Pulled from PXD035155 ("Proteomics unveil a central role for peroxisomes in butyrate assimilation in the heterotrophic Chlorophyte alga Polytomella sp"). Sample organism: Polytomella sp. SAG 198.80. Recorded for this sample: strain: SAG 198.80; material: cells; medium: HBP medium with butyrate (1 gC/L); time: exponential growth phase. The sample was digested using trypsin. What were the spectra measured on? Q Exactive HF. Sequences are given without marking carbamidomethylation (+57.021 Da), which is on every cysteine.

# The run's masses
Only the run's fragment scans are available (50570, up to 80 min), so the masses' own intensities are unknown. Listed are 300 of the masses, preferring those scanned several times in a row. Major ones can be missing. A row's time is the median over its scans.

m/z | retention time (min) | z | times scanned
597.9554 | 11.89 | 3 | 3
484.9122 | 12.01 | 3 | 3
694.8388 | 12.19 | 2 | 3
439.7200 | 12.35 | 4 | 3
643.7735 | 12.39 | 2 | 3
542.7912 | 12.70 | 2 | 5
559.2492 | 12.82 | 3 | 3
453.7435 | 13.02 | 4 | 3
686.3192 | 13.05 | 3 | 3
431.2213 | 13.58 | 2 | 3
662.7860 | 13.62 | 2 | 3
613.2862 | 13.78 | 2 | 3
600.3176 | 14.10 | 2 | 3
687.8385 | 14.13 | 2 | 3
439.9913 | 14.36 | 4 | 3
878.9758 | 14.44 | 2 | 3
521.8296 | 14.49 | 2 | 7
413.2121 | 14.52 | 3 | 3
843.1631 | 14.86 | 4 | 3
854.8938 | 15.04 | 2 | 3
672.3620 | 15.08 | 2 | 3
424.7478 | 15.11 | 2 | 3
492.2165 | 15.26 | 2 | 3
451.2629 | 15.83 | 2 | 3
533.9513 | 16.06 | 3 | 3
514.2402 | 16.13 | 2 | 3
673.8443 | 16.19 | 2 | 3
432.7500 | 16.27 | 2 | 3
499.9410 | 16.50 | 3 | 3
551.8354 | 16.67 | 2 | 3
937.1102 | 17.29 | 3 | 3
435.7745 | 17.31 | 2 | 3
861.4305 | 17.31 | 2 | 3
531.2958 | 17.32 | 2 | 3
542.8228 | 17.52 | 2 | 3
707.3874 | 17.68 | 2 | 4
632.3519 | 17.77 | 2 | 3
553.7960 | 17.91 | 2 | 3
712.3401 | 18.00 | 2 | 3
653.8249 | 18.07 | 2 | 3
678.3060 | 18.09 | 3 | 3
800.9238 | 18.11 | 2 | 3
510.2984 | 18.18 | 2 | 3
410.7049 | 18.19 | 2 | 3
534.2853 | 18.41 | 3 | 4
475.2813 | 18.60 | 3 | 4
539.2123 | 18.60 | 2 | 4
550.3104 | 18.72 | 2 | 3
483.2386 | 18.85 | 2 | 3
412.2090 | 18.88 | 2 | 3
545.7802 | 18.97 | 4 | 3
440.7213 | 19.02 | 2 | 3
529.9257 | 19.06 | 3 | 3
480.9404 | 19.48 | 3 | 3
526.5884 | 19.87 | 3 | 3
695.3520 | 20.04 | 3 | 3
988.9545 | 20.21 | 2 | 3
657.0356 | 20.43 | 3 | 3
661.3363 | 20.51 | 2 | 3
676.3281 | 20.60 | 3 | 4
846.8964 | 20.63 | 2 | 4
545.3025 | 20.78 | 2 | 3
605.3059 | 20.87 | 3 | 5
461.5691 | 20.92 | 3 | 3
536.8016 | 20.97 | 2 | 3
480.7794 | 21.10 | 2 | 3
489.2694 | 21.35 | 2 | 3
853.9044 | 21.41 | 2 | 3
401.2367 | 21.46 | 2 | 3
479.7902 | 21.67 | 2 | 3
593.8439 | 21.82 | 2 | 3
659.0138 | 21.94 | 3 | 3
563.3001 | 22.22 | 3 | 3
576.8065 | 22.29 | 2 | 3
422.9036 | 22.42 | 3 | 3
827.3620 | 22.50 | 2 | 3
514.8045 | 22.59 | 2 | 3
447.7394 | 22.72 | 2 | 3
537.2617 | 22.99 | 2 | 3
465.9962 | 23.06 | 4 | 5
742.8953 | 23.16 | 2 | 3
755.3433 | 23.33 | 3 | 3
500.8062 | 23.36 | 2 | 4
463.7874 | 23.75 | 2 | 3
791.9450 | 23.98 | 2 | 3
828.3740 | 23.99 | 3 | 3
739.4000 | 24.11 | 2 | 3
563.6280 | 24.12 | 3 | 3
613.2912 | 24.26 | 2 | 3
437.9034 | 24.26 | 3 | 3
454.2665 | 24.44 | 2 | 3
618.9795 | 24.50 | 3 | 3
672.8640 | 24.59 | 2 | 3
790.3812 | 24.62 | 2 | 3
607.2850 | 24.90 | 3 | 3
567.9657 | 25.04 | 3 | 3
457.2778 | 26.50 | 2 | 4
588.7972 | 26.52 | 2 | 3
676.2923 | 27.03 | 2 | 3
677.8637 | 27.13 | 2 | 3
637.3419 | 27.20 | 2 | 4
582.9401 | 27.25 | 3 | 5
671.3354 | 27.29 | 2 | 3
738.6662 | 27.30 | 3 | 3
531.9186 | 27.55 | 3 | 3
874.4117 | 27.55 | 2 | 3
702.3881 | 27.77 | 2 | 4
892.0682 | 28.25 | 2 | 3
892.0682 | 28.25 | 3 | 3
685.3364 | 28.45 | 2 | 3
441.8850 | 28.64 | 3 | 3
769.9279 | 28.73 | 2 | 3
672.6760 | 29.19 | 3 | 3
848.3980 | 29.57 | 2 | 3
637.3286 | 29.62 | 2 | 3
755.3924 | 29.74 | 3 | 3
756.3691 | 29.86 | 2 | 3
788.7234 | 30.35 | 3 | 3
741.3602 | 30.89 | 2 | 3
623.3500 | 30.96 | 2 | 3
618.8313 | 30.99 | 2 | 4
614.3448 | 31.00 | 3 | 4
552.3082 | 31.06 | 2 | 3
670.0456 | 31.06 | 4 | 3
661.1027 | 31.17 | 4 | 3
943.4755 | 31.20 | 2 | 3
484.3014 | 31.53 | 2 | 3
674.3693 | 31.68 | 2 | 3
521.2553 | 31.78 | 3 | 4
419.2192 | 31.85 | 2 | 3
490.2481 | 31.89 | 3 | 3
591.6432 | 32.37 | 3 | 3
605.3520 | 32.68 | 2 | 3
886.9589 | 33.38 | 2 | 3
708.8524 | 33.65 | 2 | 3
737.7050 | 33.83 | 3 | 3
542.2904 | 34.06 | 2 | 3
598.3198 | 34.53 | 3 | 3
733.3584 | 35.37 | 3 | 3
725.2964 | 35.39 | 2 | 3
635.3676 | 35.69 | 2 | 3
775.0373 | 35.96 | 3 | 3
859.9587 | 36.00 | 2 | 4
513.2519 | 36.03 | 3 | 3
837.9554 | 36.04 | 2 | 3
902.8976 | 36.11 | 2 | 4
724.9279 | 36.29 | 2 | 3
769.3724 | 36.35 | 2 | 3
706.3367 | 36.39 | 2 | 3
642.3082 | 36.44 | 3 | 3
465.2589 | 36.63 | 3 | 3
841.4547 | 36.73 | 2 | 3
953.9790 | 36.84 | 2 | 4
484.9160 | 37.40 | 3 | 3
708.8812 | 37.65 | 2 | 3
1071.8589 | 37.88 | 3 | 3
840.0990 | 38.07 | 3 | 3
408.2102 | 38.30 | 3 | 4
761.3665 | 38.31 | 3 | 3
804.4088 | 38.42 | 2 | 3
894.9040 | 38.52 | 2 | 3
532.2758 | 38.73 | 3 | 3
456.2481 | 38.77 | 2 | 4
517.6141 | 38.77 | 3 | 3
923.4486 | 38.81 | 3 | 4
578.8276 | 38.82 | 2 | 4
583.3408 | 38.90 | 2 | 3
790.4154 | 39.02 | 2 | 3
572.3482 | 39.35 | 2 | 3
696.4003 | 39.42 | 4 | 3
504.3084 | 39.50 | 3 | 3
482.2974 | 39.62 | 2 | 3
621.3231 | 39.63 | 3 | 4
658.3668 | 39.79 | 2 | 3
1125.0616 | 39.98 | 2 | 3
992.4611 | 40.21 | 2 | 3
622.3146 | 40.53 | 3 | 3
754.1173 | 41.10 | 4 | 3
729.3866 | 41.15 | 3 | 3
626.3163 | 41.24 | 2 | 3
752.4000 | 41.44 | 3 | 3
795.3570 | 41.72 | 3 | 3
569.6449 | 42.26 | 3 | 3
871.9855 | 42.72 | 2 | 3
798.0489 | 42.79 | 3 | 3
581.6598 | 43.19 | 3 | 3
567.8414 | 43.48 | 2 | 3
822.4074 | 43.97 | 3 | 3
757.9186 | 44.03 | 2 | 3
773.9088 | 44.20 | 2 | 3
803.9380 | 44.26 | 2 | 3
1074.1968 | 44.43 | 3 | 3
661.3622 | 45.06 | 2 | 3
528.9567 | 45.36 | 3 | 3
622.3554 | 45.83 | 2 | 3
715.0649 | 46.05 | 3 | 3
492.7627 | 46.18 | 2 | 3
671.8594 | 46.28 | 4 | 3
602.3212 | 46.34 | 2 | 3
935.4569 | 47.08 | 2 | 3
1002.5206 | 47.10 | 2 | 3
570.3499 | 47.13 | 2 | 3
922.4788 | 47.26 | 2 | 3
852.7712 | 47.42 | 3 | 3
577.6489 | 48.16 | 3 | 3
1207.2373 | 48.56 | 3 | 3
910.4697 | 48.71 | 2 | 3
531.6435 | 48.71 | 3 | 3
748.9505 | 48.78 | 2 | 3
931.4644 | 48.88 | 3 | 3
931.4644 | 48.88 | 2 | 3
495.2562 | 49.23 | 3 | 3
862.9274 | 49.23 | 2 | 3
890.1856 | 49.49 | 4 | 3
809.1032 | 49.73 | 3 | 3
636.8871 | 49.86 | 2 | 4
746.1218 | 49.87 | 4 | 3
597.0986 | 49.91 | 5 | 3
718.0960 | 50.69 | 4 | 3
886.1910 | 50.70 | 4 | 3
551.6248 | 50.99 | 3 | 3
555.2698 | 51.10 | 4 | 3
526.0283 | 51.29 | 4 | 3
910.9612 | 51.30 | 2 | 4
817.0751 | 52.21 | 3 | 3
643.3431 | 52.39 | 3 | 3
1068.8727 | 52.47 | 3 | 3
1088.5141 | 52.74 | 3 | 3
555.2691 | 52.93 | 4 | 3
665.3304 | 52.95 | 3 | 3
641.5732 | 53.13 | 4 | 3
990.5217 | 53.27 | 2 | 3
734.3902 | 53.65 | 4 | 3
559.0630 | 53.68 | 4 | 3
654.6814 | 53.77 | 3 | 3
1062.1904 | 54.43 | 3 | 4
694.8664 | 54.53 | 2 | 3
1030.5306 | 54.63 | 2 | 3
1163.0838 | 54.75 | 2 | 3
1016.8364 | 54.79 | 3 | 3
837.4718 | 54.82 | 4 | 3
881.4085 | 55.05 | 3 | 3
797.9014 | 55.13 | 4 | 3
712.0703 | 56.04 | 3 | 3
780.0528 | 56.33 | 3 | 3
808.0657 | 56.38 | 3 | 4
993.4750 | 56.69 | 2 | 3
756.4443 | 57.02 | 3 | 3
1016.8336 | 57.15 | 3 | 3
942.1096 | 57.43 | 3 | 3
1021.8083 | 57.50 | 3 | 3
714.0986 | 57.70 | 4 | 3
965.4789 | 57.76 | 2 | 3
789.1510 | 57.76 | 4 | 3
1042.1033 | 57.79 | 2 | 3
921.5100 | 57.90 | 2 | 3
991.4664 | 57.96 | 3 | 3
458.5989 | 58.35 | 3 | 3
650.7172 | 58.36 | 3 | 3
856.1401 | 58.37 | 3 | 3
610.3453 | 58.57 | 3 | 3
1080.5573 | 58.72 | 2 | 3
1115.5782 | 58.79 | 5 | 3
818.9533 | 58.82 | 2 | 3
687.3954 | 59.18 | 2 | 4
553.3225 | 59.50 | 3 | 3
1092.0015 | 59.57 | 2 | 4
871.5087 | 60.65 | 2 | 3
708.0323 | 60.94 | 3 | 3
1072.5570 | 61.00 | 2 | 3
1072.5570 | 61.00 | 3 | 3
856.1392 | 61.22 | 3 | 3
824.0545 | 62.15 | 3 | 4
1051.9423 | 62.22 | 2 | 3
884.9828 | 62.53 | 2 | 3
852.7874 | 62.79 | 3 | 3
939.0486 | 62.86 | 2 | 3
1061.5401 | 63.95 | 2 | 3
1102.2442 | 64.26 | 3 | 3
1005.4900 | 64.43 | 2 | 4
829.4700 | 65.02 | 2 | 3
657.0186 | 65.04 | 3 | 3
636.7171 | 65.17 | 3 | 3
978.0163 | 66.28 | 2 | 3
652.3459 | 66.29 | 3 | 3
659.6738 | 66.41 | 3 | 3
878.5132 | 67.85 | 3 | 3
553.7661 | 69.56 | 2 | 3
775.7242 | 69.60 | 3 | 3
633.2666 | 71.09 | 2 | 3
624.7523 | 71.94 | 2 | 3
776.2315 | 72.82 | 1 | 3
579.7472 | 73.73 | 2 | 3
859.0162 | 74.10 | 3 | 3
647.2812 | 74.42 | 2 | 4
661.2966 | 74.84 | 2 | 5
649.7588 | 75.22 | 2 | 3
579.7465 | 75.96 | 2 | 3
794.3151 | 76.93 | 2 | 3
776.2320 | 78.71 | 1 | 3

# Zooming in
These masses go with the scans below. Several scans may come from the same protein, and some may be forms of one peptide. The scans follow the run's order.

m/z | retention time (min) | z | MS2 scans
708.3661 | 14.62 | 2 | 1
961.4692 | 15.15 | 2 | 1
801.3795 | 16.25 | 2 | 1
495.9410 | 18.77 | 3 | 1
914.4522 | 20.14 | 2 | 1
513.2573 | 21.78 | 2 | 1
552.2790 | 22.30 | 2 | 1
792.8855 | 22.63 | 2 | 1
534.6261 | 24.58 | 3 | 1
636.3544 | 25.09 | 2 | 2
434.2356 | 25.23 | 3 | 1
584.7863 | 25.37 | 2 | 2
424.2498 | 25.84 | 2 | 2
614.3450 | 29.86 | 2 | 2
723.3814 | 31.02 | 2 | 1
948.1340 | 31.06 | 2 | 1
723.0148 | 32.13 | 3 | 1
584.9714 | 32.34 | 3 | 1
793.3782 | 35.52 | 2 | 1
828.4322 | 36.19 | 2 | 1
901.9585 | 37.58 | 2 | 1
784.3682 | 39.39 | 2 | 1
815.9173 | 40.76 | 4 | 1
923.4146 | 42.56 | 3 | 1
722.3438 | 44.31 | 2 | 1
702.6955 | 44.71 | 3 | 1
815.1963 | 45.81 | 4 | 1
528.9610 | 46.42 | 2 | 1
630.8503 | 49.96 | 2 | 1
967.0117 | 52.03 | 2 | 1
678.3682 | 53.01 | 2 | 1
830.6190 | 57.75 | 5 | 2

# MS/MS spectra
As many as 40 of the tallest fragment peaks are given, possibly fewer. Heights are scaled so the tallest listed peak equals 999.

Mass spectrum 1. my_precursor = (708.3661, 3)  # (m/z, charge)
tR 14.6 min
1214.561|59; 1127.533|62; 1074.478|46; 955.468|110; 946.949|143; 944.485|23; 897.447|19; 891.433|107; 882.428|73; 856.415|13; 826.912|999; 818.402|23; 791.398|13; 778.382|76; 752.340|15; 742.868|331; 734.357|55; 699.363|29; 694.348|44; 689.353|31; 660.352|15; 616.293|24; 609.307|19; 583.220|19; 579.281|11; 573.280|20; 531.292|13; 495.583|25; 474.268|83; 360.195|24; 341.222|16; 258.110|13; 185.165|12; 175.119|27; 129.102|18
What it could be: {"LVQEPAPGVSACPREENLR via the M+1 peak": "firm"}
Explained peaks:
175.119,y1+
185.165,a2+
258.110,int QE
341.222,b3+
531.292,y4+
616.293,y10++
694.348,y12++
734.357,y13-NH3++
742.868,y13++
778.382,y14++
818.402,y15-NH3++
826.912,y15++
882.428,y16-H2O++
891.433,y16++
946.949,y17-NH3++
955.468,y17++
1127.533,y9-NH3+
1214.561,y10-NH3+

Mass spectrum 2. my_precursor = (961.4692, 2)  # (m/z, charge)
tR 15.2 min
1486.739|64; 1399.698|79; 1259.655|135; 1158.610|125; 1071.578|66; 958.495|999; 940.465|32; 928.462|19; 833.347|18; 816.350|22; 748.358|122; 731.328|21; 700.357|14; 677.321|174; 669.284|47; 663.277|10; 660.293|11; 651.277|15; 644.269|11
What it could be: {"AAAASSGM[+15.9949]TSIPIAPSSGSSR": "good"}
Explained peaks:
660.293,y7-NH3+
663.277,b8+
677.321,y7+
731.328,y8-NH3+
748.358,y8+
833.347,b10-H2O+
958.495,y10+
1071.578,y11+
1158.610,y12+
1259.655,y13+
1486.739,y16-CH4SO+

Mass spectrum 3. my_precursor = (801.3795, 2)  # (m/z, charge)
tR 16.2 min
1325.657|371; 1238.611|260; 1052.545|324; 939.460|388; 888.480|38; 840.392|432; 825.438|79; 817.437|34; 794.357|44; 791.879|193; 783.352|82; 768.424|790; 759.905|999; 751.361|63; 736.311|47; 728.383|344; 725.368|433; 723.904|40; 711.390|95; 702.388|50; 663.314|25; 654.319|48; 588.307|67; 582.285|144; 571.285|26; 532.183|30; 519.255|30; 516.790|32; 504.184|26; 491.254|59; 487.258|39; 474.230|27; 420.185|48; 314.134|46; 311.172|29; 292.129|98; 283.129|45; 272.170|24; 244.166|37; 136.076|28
What it could be: {"QM[+15.9949]SWLVDHTTNPR via the M+1 peak": "firm"}
Explained peaks:
272.170,y2+
487.258,y4+
532.183,b4-NH3+
571.285,y5-NH3+
588.307,y5+
654.319,y11-H2O++
725.368,y6+
791.879,parent-H2O++
840.392,y7+
939.460,y8+
1052.545,y9+
1238.611,y10+
1325.657,y11+

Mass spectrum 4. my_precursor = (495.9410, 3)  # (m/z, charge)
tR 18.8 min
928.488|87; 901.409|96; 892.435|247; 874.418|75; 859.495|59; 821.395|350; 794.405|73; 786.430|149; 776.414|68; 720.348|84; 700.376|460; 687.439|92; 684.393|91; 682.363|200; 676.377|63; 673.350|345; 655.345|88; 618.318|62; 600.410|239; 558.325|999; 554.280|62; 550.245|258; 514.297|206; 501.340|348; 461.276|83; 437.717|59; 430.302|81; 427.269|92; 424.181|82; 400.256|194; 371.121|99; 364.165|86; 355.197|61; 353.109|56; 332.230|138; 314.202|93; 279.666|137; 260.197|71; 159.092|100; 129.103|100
What it could be: {"KGQLSWLDPEKGK": "firm"}
Explained peaks:
129.103,y1-H2O+
159.092,imm. W
279.666,y5++
332.230,y3+
355.197,int PEK
427.269,b4+
461.276,y4+
514.297,b5+
558.325,y5+
655.345,y6-H2O+
673.350,y6+
682.363,b6-H2O+
700.376,b6+
786.430,y7+
928.488,b8+

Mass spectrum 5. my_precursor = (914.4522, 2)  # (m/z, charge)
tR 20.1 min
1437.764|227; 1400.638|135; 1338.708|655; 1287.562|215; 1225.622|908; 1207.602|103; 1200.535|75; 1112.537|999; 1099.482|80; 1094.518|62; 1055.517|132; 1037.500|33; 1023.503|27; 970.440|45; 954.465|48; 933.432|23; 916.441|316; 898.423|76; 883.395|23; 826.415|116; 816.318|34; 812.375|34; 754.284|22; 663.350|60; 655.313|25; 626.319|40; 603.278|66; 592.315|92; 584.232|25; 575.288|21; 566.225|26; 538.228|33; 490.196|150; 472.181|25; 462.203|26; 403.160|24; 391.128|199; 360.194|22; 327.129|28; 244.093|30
What it could be: {"LGGTVLSTESAGEYSSAAK": "good"}
Explained peaks:
626.319,y6+
812.375,y8+
970.440,y10+
1055.517,b12-H2O+
1099.482,y11+
1200.535,y12+
1287.562,y13+
1400.638,y14+

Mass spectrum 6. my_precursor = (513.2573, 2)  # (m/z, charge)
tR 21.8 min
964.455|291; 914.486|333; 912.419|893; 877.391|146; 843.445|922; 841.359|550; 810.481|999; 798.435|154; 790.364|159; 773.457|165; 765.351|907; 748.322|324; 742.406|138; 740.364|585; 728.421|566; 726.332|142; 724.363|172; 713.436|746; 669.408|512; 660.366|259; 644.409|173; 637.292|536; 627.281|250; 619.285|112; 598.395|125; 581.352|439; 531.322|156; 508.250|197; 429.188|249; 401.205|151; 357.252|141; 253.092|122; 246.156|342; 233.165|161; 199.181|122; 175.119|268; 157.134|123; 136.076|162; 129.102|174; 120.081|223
What it could be: {"IFQEFDAR": "firm"}
Explained peaks:
120.081,imm. F
175.119,y1+
233.165,a2+
246.156,y2+
508.250,y4+
619.285,y5-H2O+
637.292,y5+
748.322,y6-NH3+
765.351,y6+
912.419,y7+

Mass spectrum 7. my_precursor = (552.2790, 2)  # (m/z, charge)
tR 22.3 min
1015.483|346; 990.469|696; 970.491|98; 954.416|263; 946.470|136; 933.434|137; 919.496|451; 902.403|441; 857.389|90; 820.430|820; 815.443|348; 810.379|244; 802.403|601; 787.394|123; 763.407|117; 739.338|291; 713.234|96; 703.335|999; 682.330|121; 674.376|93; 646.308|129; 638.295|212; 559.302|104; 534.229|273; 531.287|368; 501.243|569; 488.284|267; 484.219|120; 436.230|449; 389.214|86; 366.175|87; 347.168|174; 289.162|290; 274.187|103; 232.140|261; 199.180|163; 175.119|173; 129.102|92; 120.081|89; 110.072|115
What it could be: {"IGMVGDLAN[+0.9840]GR": "firm"}
Explained peaks:
175.119,y1+
232.140,y2+
347.168,y3+
531.287,y5+
646.308,y6+
703.335,y7+
802.403,y8+
933.434,y9+
990.469,y10+

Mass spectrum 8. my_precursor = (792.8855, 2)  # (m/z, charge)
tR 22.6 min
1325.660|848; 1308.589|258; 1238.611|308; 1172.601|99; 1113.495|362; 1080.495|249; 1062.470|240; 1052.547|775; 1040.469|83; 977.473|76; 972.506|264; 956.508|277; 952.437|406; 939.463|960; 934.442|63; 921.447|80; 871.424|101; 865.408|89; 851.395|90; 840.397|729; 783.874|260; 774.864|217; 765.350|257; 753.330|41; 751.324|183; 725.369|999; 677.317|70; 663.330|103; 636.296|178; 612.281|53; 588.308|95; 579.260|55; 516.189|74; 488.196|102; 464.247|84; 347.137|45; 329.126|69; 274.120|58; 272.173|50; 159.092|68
What it could be: {"QMSWLVDHTTNPR": "firm"}
Explained peaks:
159.092,imm. W
272.173,y2+
274.120,int SW
329.126,b3-H2O+
347.137,b3+
516.189,b4-NH3+
588.308,y5+
663.330,y11++
725.369,y6+
783.874,parent-H2O++
840.397,y7+
921.447,y8-H2O+
939.463,y8+
1052.547,y9+
1080.495,b9-H2O+
1238.611,y10+
1325.660,y11+

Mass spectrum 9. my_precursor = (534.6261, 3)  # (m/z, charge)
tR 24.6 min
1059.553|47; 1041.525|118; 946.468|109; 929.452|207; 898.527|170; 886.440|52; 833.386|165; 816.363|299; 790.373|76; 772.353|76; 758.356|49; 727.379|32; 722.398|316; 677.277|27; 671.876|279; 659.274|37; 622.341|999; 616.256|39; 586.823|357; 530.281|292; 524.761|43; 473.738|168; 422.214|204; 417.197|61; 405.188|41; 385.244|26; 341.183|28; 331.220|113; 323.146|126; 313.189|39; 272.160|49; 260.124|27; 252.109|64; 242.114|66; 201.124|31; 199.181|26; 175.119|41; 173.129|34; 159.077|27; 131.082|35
What it could be: {"SATVAIILGGGESDRR": "firm"}
Explained peaks:
131.082,a2+
159.077,b2+
173.129,int TV-CO
175.119,y1+
201.124,int TV
242.114,b3-H2O+
260.124,b3+
272.160,int ATV
331.220,y2+
341.183,b4-H2O+
385.244,int TVAI
417.197,y8++
473.738,y9++
530.281,y10++
586.823,y11++
622.341,y12++
671.876,y13++
722.398,y14++
758.356,y7-H2O+
816.363,y8-NH3+
833.386,y8+
929.452,y9-NH3+
946.468,y9+
1059.553,y10+

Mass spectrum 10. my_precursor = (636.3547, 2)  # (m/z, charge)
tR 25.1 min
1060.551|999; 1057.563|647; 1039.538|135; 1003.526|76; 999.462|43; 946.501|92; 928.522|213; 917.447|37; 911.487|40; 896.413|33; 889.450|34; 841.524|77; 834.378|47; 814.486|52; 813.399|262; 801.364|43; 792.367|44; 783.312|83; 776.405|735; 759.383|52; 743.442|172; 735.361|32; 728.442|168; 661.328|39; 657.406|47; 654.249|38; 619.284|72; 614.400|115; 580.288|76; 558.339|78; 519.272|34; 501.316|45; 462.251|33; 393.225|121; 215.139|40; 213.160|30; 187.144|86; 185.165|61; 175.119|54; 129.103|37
What it could be: {"TIENAEIVNLR": "firm"}
Explained peaks:
175.119,y1+
187.144,a2+
215.139,b2+
501.316,y4+
614.400,y5+
743.442,y6+
814.486,y7+
911.487,y8-NH3+
928.522,y8+
1057.563,y9+
Apparently also in the isolation window: AGGHVSKEDALLAVAVVNR, charge 3, m/z 636.02; its peaks: y5+ 558.339, y6+ 657.406, y7+ 728.442, y8+ 841.524

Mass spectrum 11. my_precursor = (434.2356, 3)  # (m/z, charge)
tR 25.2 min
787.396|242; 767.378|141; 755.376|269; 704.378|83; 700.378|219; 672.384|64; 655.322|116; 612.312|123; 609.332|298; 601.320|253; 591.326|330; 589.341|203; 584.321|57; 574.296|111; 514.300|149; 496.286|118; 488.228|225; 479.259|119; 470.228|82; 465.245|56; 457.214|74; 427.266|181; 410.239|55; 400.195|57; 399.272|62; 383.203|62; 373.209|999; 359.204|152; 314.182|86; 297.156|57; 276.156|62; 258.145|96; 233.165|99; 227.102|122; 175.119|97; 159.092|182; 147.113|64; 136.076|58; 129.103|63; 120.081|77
Against scan 4, this peptide measures about 185.12 Da lighter. The peaks in common include scan 4's b4+, b5+ and b6+. Shifted by that mass: that scan's y3+ to 147.113 (y1+ here), y4+ to 276.156 (y2+ here), y5+ to 373.209 (y3+ here), y7+ to 601.320 (y5+ here).
What it could be: {"KGQLSWLDPEK": "firm"}
Explained peaks:
129.103,y1-H2O+
147.113,y1+
159.092,imm. W
227.102,int PE
258.145,y2-H2O+
276.156,y2+
297.156,b3-NH3+
314.182,b3+
373.209,y3+
399.272,a4+
410.239,b4-NH3+
427.266,b4+
470.228,y4-H2O+
496.286,b5-H2O+
514.300,b5+
601.320,y5+
672.384,a6+
700.378,b6+
787.396,y6+
Apparently also in the isolation window: LHVDFLSQPSR, charge 3, m/z 433.57; its peaks: y1+ 175.119, y3+ 359.204, b4+ 465.245, y5+ 574.296, b5+ 612.312

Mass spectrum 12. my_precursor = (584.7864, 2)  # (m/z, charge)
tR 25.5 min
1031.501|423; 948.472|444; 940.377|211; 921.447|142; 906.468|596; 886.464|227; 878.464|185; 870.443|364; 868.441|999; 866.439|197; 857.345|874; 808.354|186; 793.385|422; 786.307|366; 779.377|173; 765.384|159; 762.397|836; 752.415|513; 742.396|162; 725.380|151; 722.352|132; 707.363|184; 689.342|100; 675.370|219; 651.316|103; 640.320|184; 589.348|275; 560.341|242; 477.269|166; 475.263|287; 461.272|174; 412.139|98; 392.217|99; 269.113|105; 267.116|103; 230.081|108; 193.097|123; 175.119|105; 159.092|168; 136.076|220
What it could be: {"GYWSDVGGSIK": "firm"}
Explained peaks:
136.076,imm. Y
159.092,imm. W
193.097,a2+
461.272,y5+
560.341,y6+
675.370,y7+
762.397,y8+
948.472,y9+

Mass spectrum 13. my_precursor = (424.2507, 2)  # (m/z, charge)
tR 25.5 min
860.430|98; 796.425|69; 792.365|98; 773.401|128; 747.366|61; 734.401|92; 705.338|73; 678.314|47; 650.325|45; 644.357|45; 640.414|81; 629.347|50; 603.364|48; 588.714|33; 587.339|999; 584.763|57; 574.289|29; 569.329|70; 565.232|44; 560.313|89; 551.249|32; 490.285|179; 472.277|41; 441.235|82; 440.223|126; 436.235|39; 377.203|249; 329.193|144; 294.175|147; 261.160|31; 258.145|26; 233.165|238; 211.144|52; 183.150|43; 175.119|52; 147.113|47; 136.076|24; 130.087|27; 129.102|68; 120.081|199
What it could be: {"LFPLTEK": "firm"}
Explained peaks:
120.081,imm. F
129.102,y1-H2O+
130.087,y1-NH3+
147.113,y1+
183.150,int PL-CO
211.144,int PL
233.165,a2+
258.145,y2-H2O+
261.160,b2+
294.175,y5++
377.203,y3+
441.235,int PLTE
472.277,y4-H2O+
490.285,y4+
569.329,y5-H2O+
587.339,y5+
734.401,y6+

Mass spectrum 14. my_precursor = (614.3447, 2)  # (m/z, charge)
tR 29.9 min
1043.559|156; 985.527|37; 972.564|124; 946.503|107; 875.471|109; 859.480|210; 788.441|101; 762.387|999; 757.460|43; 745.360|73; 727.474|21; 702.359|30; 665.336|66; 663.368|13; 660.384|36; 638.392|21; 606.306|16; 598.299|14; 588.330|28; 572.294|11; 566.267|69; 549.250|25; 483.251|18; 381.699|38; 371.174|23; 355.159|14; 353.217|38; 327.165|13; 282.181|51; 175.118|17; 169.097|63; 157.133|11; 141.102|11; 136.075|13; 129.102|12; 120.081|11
What it could be: {"ALPALPVGGNYR": "firm"}
Explained peaks:
136.075,imm. Y
141.102,int PA-CO
157.133,a2+
169.097,int PA
175.118,y1+
282.181,b3+
353.217,b4+
381.699,y7++
566.267,y5+
665.336,y6+
745.360,y7-NH3+
762.387,y7+
875.471,y8+
946.503,y9+
1043.559,y10+

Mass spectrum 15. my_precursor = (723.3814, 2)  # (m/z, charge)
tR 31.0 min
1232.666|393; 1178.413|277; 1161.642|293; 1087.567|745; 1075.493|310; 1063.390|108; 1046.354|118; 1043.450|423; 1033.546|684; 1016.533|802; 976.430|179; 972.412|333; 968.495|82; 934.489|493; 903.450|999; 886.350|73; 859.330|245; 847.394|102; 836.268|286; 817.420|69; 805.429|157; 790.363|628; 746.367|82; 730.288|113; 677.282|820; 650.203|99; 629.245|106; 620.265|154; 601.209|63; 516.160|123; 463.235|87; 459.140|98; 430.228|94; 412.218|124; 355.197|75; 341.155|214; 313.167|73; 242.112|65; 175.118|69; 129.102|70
Compared with scan 9, this peptide measures about 156.11 Da lighter. The peaks in common include that scan's y1+. Shifted by that mass: scan 9's y8+ to 677.282 (y7+ here), y9+ to 790.363 (y8+ here), y10+ to 903.450 (y9+ here).
What it could be: {"SATVAIILGGGESDR": "firm"}
Explained peaks:
175.118,y1+
242.112,b3-H2O+
412.218,b5-H2O+
430.228,b5+
620.265,y6+
677.282,y7+
790.363,y8+
903.450,y9+
1016.533,y10+
1087.567,y11+

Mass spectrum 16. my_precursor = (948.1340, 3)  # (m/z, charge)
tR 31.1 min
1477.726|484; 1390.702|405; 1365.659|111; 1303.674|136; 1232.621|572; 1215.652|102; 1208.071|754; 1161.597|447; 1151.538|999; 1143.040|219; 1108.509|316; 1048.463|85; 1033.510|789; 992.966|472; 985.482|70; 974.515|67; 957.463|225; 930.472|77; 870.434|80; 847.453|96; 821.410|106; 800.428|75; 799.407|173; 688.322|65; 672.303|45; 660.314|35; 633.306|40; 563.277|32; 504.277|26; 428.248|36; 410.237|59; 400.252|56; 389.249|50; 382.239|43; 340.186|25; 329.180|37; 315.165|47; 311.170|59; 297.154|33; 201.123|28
What it could be: {"LGGTVLSTESAGEYSSAAKGETLEDTIR": "good"}
Explained peaks:
201.123,int TV
297.154,int KGE-H2O
311.170,b4-H2O+
315.165,int KGE
329.180,b4+
389.249,y3+
400.252,a5+
410.237,b5-H2O+
428.248,b5+
504.277,y4+
633.306,y5+
847.453,y7+
992.966,y19++
1033.510,y9+
1143.040,y22-NH3++
1151.538,y22++
1161.597,y10+
1208.071,y23++
1232.621,y11+
1303.674,y12+
1365.659,b14+
1390.702,y13+
1477.726,y14+

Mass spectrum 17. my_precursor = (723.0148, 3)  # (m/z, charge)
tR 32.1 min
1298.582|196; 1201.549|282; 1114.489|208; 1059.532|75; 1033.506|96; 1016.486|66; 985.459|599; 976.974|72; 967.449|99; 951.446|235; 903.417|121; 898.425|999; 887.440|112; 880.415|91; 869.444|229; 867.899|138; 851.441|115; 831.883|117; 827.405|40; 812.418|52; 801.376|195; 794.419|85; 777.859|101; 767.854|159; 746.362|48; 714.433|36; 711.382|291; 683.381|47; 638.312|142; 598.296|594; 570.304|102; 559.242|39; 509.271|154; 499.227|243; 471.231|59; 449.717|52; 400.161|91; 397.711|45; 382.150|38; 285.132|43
What it could be: {"HFDVVITGPSESPYEGGTFK": "firm"}
Explained peaks:
285.132,b2+
382.150,b3-H2O+
397.711,b7-H2O++
400.161,b3+
449.717,y8++
471.231,a4+
499.227,b4+
509.271,y5+
570.304,a5+
598.296,b5+
638.312,y6+
683.381,a6+
711.382,b6+
794.419,b7-H2O+
801.376,y7+
812.418,b7+
851.441,b8-H2O+
869.444,b8+
880.415,y8-H2O+
898.425,y8+
967.449,y9-H2O+
985.459,y9+
1114.489,y10+
1298.582,y12+

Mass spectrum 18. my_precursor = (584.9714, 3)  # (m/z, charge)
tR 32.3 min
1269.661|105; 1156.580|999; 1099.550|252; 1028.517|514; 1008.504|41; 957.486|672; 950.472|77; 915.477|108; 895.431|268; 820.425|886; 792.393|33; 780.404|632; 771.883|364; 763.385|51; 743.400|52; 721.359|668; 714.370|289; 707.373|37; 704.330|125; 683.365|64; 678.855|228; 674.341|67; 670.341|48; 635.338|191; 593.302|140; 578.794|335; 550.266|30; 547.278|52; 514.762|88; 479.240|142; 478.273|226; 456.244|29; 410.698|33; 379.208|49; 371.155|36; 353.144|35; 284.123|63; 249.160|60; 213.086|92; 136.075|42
What it could be: {"LPDASLGAAHVQDVFGR": "fair"}
Explained peaks:
213.086,int PD
284.123,int PDA
371.155,int PDAS
379.208,y3+
478.273,y4+
479.240,y8++
514.762,y9++
547.278,y16+++
578.794,y11++
593.302,y5+
635.338,y12++
670.341,y13-NH3++
678.855,y13++
704.330,y6-NH3+
707.373,b8-H2O+
714.370,y14++
721.359,y6+
771.883,y15++
820.425,y7+
915.477,b10-H2O+
957.486,y8+
1028.517,y9+
1099.550,y10+
1156.580,y11+
1269.661,y12+

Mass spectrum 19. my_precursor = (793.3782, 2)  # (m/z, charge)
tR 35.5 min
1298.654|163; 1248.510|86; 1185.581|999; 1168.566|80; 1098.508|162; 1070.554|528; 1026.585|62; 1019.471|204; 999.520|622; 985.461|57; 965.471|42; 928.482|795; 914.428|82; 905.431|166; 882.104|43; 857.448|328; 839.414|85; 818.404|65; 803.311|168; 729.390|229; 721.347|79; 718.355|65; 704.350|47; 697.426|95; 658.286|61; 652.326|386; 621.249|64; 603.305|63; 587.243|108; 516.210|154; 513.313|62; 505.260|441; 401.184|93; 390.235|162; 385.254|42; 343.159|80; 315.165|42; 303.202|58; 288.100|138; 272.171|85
What it could be: {"[+42.0106]-MNLDAAAQSEQLPR": "good"}
Explained peaks:
272.171,y2+
288.100,b2+
343.159,int NLD
385.254,y3+
401.184,b3+
513.313,y4+
516.210,b4+
587.243,b5+
658.286,b6+
729.390,y6+
857.448,y7+
928.482,y8+
999.520,y9+
1070.554,y10+
1168.566,y11-NH3+
1185.581,y11+
1298.654,y12+

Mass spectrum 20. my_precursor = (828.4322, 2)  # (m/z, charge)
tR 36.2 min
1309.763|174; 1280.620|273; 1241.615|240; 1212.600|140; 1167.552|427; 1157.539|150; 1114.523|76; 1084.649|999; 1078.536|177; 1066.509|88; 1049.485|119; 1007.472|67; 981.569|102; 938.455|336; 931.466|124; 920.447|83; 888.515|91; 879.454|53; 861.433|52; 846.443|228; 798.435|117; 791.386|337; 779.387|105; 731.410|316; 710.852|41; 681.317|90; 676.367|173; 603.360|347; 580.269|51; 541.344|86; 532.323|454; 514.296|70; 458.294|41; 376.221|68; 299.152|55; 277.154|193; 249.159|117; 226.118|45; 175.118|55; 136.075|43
What it could be: {"IYVLTQFN[+0.9840]SQSLNK": "good"}
Explained peaks:
136.075,imm. Y
249.159,a2+
277.154,b2+
376.221,b3+
791.386,y7+
920.447,y8-H2O+
938.455,y8+
1049.485,y9-NH3+
1066.509,y9+
1167.552,y10+

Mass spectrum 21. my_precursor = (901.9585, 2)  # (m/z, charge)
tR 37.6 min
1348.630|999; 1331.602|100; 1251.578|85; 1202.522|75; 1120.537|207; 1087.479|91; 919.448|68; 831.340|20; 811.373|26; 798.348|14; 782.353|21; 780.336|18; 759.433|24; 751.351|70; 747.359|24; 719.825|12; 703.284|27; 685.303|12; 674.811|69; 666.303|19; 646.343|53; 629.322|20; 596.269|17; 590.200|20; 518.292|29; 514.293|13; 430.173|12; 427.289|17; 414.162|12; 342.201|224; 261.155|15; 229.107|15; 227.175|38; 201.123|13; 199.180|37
What it could be: {"LIDIPMSNCIQSGINK": "firm"}
Explained peaks:
199.180,a2+
227.175,b2+
261.155,y2+
342.201,b3+
430.173,int PMSN
518.292,y5+
590.200,int PMSNC
629.322,y6-NH3+
666.303,y12-NH3++
703.284,int PMSNCI
759.433,y7+
1120.537,y10+
1251.578,y11+
1331.602,y12-NH3+
1348.630,y12+

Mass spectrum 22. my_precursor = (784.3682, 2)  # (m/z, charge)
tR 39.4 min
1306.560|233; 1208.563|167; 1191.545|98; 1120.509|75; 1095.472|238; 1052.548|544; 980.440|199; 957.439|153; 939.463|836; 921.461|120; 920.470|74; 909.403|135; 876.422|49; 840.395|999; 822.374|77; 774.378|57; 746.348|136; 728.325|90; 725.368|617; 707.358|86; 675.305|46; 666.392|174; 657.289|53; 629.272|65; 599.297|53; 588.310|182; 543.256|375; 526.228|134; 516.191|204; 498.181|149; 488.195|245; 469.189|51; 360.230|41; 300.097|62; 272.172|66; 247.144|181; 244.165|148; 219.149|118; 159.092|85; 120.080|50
Against scan 8, the neutral mass is about 17.03 Da lighter. Shared peaks include scan 8's y2+, y5+, y6+, y7+, y8+ and y9+.
What it could be: {"[-17.0265]-QMSWLVDHTTNPR": "firm"}
Explained peaks:
159.092,imm. W
272.172,y2+
488.195,a4+
498.181,b4-H2O+
516.191,b4+
588.310,y5+
629.272,b5+
707.358,y6-H2O+
725.368,y6+
840.395,y7+
921.461,y8-H2O+
939.463,y8+
1052.548,y9+

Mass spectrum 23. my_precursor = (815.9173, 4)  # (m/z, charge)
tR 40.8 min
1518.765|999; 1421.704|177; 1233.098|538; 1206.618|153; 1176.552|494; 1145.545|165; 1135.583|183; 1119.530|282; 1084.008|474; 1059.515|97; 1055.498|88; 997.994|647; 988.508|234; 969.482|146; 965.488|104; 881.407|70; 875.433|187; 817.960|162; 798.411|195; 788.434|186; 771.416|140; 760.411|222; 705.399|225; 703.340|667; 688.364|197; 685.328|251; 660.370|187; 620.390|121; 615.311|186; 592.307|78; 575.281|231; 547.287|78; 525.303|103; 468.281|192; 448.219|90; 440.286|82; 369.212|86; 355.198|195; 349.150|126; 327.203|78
What it could be: {"AASVASVPILNAGDGPGQHPSQAFLDAYTIHR": "good"}
Explained peaks:
355.198,int ASVP
760.411,y6+
875.433,y7+
969.482,y17++
988.508,y8+
997.994,y18++
1055.498,y19++
1084.008,y20++
1119.530,y21++
1135.583,y9+
1176.552,y22++
1206.618,y10+
1233.098,y23++
1421.704,y12+
1518.765,y13+

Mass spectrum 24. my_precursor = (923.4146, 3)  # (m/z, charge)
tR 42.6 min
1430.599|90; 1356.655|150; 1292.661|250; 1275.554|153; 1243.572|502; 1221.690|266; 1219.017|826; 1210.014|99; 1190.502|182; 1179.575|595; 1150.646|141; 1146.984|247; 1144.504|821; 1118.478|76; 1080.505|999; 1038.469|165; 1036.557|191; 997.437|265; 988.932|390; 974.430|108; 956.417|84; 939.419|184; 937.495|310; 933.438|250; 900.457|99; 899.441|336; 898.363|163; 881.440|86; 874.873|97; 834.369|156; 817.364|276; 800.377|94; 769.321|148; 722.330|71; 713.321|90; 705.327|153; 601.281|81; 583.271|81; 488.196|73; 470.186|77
What it could be: {"AFIGSGCVVEDSVVMGADYYDSDRR": "good"}
Explained peaks:
817.364,y14++
874.873,y15++
956.417,y7-H2O+
974.430,y7+
988.932,y17++
1038.469,y18++
1118.478,y19++
1146.984,y20++
1190.502,y21++
1210.014,y22-H2O++
1219.017,y22++
1275.554,y23++
1430.599,y12-NH3+
Apparently also in the isolation window: TAEDALVFVEGM[+15.9949]QFDR, charge 2, m/z 922.43; its peaks: b5+ 488.196, b6+ 601.281, y6+ 769.321, y7+ 898.363, y8+ 997.437, y9+ 1144.504, y10+ 1243.572, y11+ 1356.655

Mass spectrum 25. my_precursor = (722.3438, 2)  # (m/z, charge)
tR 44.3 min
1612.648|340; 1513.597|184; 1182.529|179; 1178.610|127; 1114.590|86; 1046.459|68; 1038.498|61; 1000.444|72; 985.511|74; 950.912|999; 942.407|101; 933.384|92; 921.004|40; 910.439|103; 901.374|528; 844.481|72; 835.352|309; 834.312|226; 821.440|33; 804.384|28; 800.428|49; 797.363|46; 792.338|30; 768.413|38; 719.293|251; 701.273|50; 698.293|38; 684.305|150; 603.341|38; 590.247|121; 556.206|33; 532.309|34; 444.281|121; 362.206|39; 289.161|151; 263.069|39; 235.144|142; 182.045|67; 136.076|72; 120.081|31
What it could be: {"ADFAQLVMDYNR via the M+1 peak": "good"}
Explained peaks:
120.081,imm. F
136.076,imm. Y
289.161,y2+
698.293,y5+
797.363,y6+
910.439,y7+
1038.498,y8+

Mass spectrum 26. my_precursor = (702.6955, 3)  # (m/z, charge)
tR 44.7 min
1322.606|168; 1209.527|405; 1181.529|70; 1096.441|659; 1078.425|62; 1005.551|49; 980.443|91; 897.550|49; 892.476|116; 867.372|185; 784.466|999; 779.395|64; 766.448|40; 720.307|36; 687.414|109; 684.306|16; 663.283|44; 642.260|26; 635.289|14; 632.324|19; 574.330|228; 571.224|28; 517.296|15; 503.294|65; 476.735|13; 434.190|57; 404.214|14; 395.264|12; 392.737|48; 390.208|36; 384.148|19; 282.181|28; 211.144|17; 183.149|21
What it could be: {"DNPQAHGFGGDIIPLAIASGR": "firm"}
Explained peaks:
183.149,int IP-CO
211.144,int IP
282.181,int PLA
390.208,y4+
392.737,y8++
395.264,int IPLA
434.190,b8++
503.294,y5+
574.330,y6+
635.289,a6+
663.283,b6+
687.414,y7+
720.307,b7+
766.448,y8-H2O+
784.466,y8+
867.372,b8+
897.550,y9+
1078.425,b11-H2O+
1096.441,b11+
1181.529,a12+
1209.527,b12+
1322.606,b13+

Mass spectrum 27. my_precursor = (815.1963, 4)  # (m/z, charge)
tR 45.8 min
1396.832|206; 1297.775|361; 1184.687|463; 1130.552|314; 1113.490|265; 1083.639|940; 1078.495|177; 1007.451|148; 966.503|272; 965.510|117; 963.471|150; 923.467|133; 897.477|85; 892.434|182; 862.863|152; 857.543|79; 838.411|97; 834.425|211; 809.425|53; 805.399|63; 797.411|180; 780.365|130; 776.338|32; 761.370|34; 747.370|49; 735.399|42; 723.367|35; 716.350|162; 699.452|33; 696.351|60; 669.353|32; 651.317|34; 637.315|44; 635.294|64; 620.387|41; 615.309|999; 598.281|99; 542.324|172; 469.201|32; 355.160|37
What it could be: {"GIM[+15.9949]TSYVEKPTPAQAASLVLTPEEVLQLKK": "tentative"}
Explained peaks:
542.324,y9++
696.351,b13++
857.543,y7+
1083.639,y9+
1184.687,y10+
1297.775,y11+
1396.832,y12+

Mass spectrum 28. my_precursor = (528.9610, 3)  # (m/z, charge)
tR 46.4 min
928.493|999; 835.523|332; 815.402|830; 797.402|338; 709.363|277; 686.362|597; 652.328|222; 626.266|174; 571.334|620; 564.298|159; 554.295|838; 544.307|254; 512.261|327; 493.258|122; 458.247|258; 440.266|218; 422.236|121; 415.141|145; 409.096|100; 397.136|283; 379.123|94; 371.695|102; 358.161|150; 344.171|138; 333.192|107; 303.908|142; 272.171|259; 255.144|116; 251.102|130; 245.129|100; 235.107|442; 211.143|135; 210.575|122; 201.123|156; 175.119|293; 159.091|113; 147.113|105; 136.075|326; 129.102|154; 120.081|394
What it could be: {"TKVNTLLEDIWPR": "firm"}
Explained peaks:
159.091,imm. W
175.119,y1+
255.144,y2-NH3+
272.171,y2+
358.161,int LED
458.247,y3+
544.307,b5+
571.334,y4+
686.362,y5+
815.402,y6+
928.493,y7+

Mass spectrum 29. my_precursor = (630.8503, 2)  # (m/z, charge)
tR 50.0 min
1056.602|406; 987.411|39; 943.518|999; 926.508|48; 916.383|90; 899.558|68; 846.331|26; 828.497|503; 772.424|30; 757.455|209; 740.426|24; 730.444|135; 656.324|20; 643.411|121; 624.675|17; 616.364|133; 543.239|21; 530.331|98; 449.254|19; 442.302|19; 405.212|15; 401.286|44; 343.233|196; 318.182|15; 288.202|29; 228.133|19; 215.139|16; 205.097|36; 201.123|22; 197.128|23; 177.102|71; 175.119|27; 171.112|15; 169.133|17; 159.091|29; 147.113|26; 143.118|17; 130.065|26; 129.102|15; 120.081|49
What it could be: {"GFLDANLELLR": "firm"}
Explained peaks:
120.081,imm. F
175.119,y1+
177.102,a2+
205.097,b2+
228.133,int NL
288.202,y2+
318.182,b3+
401.286,y3+
530.331,y4+
643.411,y5+
740.426,y6-NH3+
757.455,y6+
828.497,y7+
943.518,y8+
1056.602,y9+

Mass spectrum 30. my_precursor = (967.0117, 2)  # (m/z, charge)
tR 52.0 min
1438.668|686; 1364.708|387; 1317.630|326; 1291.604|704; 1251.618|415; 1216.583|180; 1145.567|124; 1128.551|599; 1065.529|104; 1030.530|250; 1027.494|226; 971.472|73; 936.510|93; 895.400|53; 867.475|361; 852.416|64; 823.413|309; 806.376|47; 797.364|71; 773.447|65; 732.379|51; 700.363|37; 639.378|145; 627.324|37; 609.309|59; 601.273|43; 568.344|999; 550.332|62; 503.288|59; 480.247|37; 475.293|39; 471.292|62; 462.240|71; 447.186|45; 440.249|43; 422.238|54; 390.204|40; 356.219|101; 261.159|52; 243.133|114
What it could be: {"LELFLTADYPMAPPQVK": "firm"}
Explained peaks:
243.133,b2+
261.159,int LF
356.219,b3+
390.204,int ELF
422.238,int PPQV
447.186,int ADYP
471.292,y4+
475.293,a4+
503.288,b4+
568.344,y5+
639.378,y6+
867.475,y8+
1030.530,y9+
1128.551,y10-NH3+
1145.567,y10+
1216.583,y11+
1317.630,y12+

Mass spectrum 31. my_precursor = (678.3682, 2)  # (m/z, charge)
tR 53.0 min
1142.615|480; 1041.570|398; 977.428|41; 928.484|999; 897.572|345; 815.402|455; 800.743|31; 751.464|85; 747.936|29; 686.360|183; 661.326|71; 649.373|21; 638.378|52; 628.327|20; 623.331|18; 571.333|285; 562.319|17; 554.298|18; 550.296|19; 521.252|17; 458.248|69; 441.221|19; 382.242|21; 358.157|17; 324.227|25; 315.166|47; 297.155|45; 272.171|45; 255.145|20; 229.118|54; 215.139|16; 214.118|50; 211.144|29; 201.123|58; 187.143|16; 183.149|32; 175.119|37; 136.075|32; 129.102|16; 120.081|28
Against scan 28, this peptide measures about 229.14 Da lighter. The peaks in common include that scan's y1+, y2+, y3+, y4+, y5+, y6+ and y7+. Shifted by that mass: that scan's b5+ to 315.166 (b3+ here).
What it could be: {"VNTLLEDIWPR": "firm"}
Explained peaks:
175.119,y1+
187.143,int TL-CO
201.123,int DI-CO
214.118,b2+
215.139,int TL
229.118,int DI
255.145,y2-NH3+
272.171,y2+
297.155,b3-H2O+
315.166,b3+
358.157,int LED
441.221,y3-NH3+
458.248,y3+
571.333,y4+
686.360,y5+
815.402,y6+
928.484,y7+
1041.570,y8+
1142.615,y9+

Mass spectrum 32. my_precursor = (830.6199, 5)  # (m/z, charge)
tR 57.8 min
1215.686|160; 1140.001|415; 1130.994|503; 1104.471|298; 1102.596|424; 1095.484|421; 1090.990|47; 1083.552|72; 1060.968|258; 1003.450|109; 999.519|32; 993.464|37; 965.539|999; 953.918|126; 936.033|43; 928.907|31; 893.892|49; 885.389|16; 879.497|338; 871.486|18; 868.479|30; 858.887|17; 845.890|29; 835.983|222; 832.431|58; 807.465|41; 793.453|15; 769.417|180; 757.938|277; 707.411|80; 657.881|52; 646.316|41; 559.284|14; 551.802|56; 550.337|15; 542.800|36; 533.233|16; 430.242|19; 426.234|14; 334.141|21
What it could be: {"ADFAQLVMDYNRHESEVDSALSGVTVVLHPVPLESAPR": "firm"}
Explained peaks:
334.141,b3+
426.234,y8-NH3++
430.242,y4+
533.233,b5+
542.800,y10-H2O++
551.802,y10++
559.284,y5+
646.316,b6+
657.881,y12++
707.411,y13++
757.938,y14++
769.417,y7+
807.465,y15++
835.983,y16++
845.890,b14++
868.479,y8+
879.497,y17++
936.033,y18++
953.918,b16++
965.539,y9+
1003.450,b17++
1060.968,b18++
1095.484,b19-H2O++
1102.596,y10+
1104.471,b19++
1130.994,b20-H2O++
1140.001,b20++
1215.686,y11+

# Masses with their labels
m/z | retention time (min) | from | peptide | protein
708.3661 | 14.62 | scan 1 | LVQEPAPGVSACPREENLR via the M+1 peak | UBC core domain-containing protein (A0A7S0YA40)
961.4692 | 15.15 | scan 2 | AAAASSGM[+15.9949]TSIPIAPSSGSSR | glucose-1-phosphate adenylyltransferase (A0A6U0V060)
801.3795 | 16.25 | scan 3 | QM[+15.9949]SWLVDHTTNPR via the M+1 peak | glucose-1-phosphate adenylyltransferase (A0A6U0V060)
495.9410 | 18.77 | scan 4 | KGQLSWLDPEKGK | glucose-1-phosphate adenylyltransferase (A0A6U0V060)
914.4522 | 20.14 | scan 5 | LGGTVLSTESAGEYSSAAK | aspartate carbamoyltransferase (A0A7S0YB25)
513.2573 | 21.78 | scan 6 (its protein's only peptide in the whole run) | IFQEFDAR | EF-hand domain-containing protein (A0A7S0V167) (rests on one peptide)
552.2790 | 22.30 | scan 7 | IGMVGDLAN[+0.9840]GR | aspartate carbamoyltransferase (A0A7S0YB25)
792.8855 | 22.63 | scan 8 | QMSWLVDHTTNPR | glucose-1-phosphate adenylyltransferase (A0A6U0V060)
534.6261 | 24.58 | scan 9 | SATVAIILGGGESDRR | glucose-1-phosphate adenylyltransferase (A0A6U0V060)
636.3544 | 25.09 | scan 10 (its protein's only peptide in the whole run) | TIENAEIVNLR | HORMA domain-containing protein (A0A7S0VA79) (rests on one peptide)
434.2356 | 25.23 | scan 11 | KGQLSWLDPEK | glucose-1-phosphate adenylyltransferase (A0A6U0V060)
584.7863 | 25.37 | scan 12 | GYWSDVGGSIK | glucose-1-phosphate adenylyltransferase (A0A6U0V060)
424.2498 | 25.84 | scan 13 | LFPLTEK | glucose-1-phosphate adenylyltransferase (A0A6U0V060)
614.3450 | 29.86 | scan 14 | ALPALPVGGNYR | glucose-1-phosphate adenylyltransferase (A0A6U0V060)
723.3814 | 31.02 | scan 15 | SATVAIILGGGESDR | glucose-1-phosphate adenylyltransferase (A0A6U0V060)
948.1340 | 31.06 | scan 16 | LGGTVLSTESAGEYSSAAKGETLEDTIR | aspartate carbamoyltransferase (A0A7S0YB25)
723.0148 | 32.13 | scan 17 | HFDVVITGPSESPYEGGTFK | UBC core domain-containing protein (A0A7S0YA40)
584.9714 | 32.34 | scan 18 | LPDASLGAAHVQDVFGR (uncertain) | -
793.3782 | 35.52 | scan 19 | [+42.0106]-MNLDAAAQSEQLPR | UBC core domain-containing protein (A0A7S0YA40)
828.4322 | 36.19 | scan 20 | IYVLTQFN[+0.9840]SQSLNK | glucose-1-phosphate adenylyltransferase (A0A6U0V060)
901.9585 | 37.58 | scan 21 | LIDIPMSNCIQSGINK | glucose-1-phosphate adenylyltransferase (A0A6U0V060)
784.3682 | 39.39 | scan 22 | [-17.0265]-QMSWLVDHTTNPR | glucose-1-phosphate adenylyltransferase (A0A6U0V060)
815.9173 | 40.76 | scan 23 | AASVASVPILNAGDGPGQHPSQAFLDAYTIHR | aspartate carbamoyltransferase (A0A7S0YB25)
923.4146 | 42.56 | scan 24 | AFIGSGCVVEDSVVMGADYYDSDRR | glucose-1-phosphate adenylyltransferase (A0A6U0V060)
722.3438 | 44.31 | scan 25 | ADFAQLVMDYNR via the M+1 peak | glucose-1-phosphate adenylyltransferase (A0A6U0V060)
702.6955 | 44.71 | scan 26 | DNPQAHGFGGDIIPLAIASGR | glucose-1-phosphate adenylyltransferase (A0A6U0V060)
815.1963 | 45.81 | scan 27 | GIM[+15.9949]TSYVEKPTPAQAASLVLTPEEVLQLKK (uncertain) | glucose-1-phosphate adenylyltransferase (A0A6U0V060), if the peptide is right
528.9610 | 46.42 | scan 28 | TKVNTLLEDIWPR | glucose-1-phosphate adenylyltransferase (A0A6U0V060)
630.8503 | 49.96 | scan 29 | GFLDANLELLR | glucose-1-phosphate adenylyltransferase (A0A6U0V060)
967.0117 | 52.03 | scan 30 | LELFLTADYPMAPPQVK | UBC core domain-containing protein (A0A7S0YA40)
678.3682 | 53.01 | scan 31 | VNTLLEDIWPR | glucose-1-phosphate adenylyltransferase (A0A6U0V060)
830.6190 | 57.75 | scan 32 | ADFAQLVMDYNRHESEVDSALSGVTVVLHPVPLESAPR | glucose-1-phosphate adenylyltransferase (A0A6U0V060)

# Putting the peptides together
- Scans 1, 17, 19 and 30: 4 peptides of UBC core domain-containing protein (PPAR00522_LOCUS1536, A0A7S0YA40, Polytomella parva). These scans cover residues 1-14 and 23-78 of its 158 residues.
- Scans 2, 3, 4, 8, 9, 11, 12, 13, 14, 15, 20, 21, 22, 24, 25, 26, 28, 29, 31 and 32: 18 peptides of glucose-1-phosphate adenylyltransferase (PPAR00522_LOCUS6179, A0A6U0V060, Polytomella parva). These scans cover residues 47-67, 69-104, 106-147, 191-203, 221-258, 301-313, 335-355, 364-385 and 443-467 of its 545 residues. Scan 27 may belong here too.
- Scans 5, 7, 16 and 23: 4 peptides of aspartate carbamoyltransferase (PPAR00522_LOCUS6711, A0A7S0YB25, Polytomella parva). These scans cover residues 116-143, 165-196 and 206-216 of its 368 residues.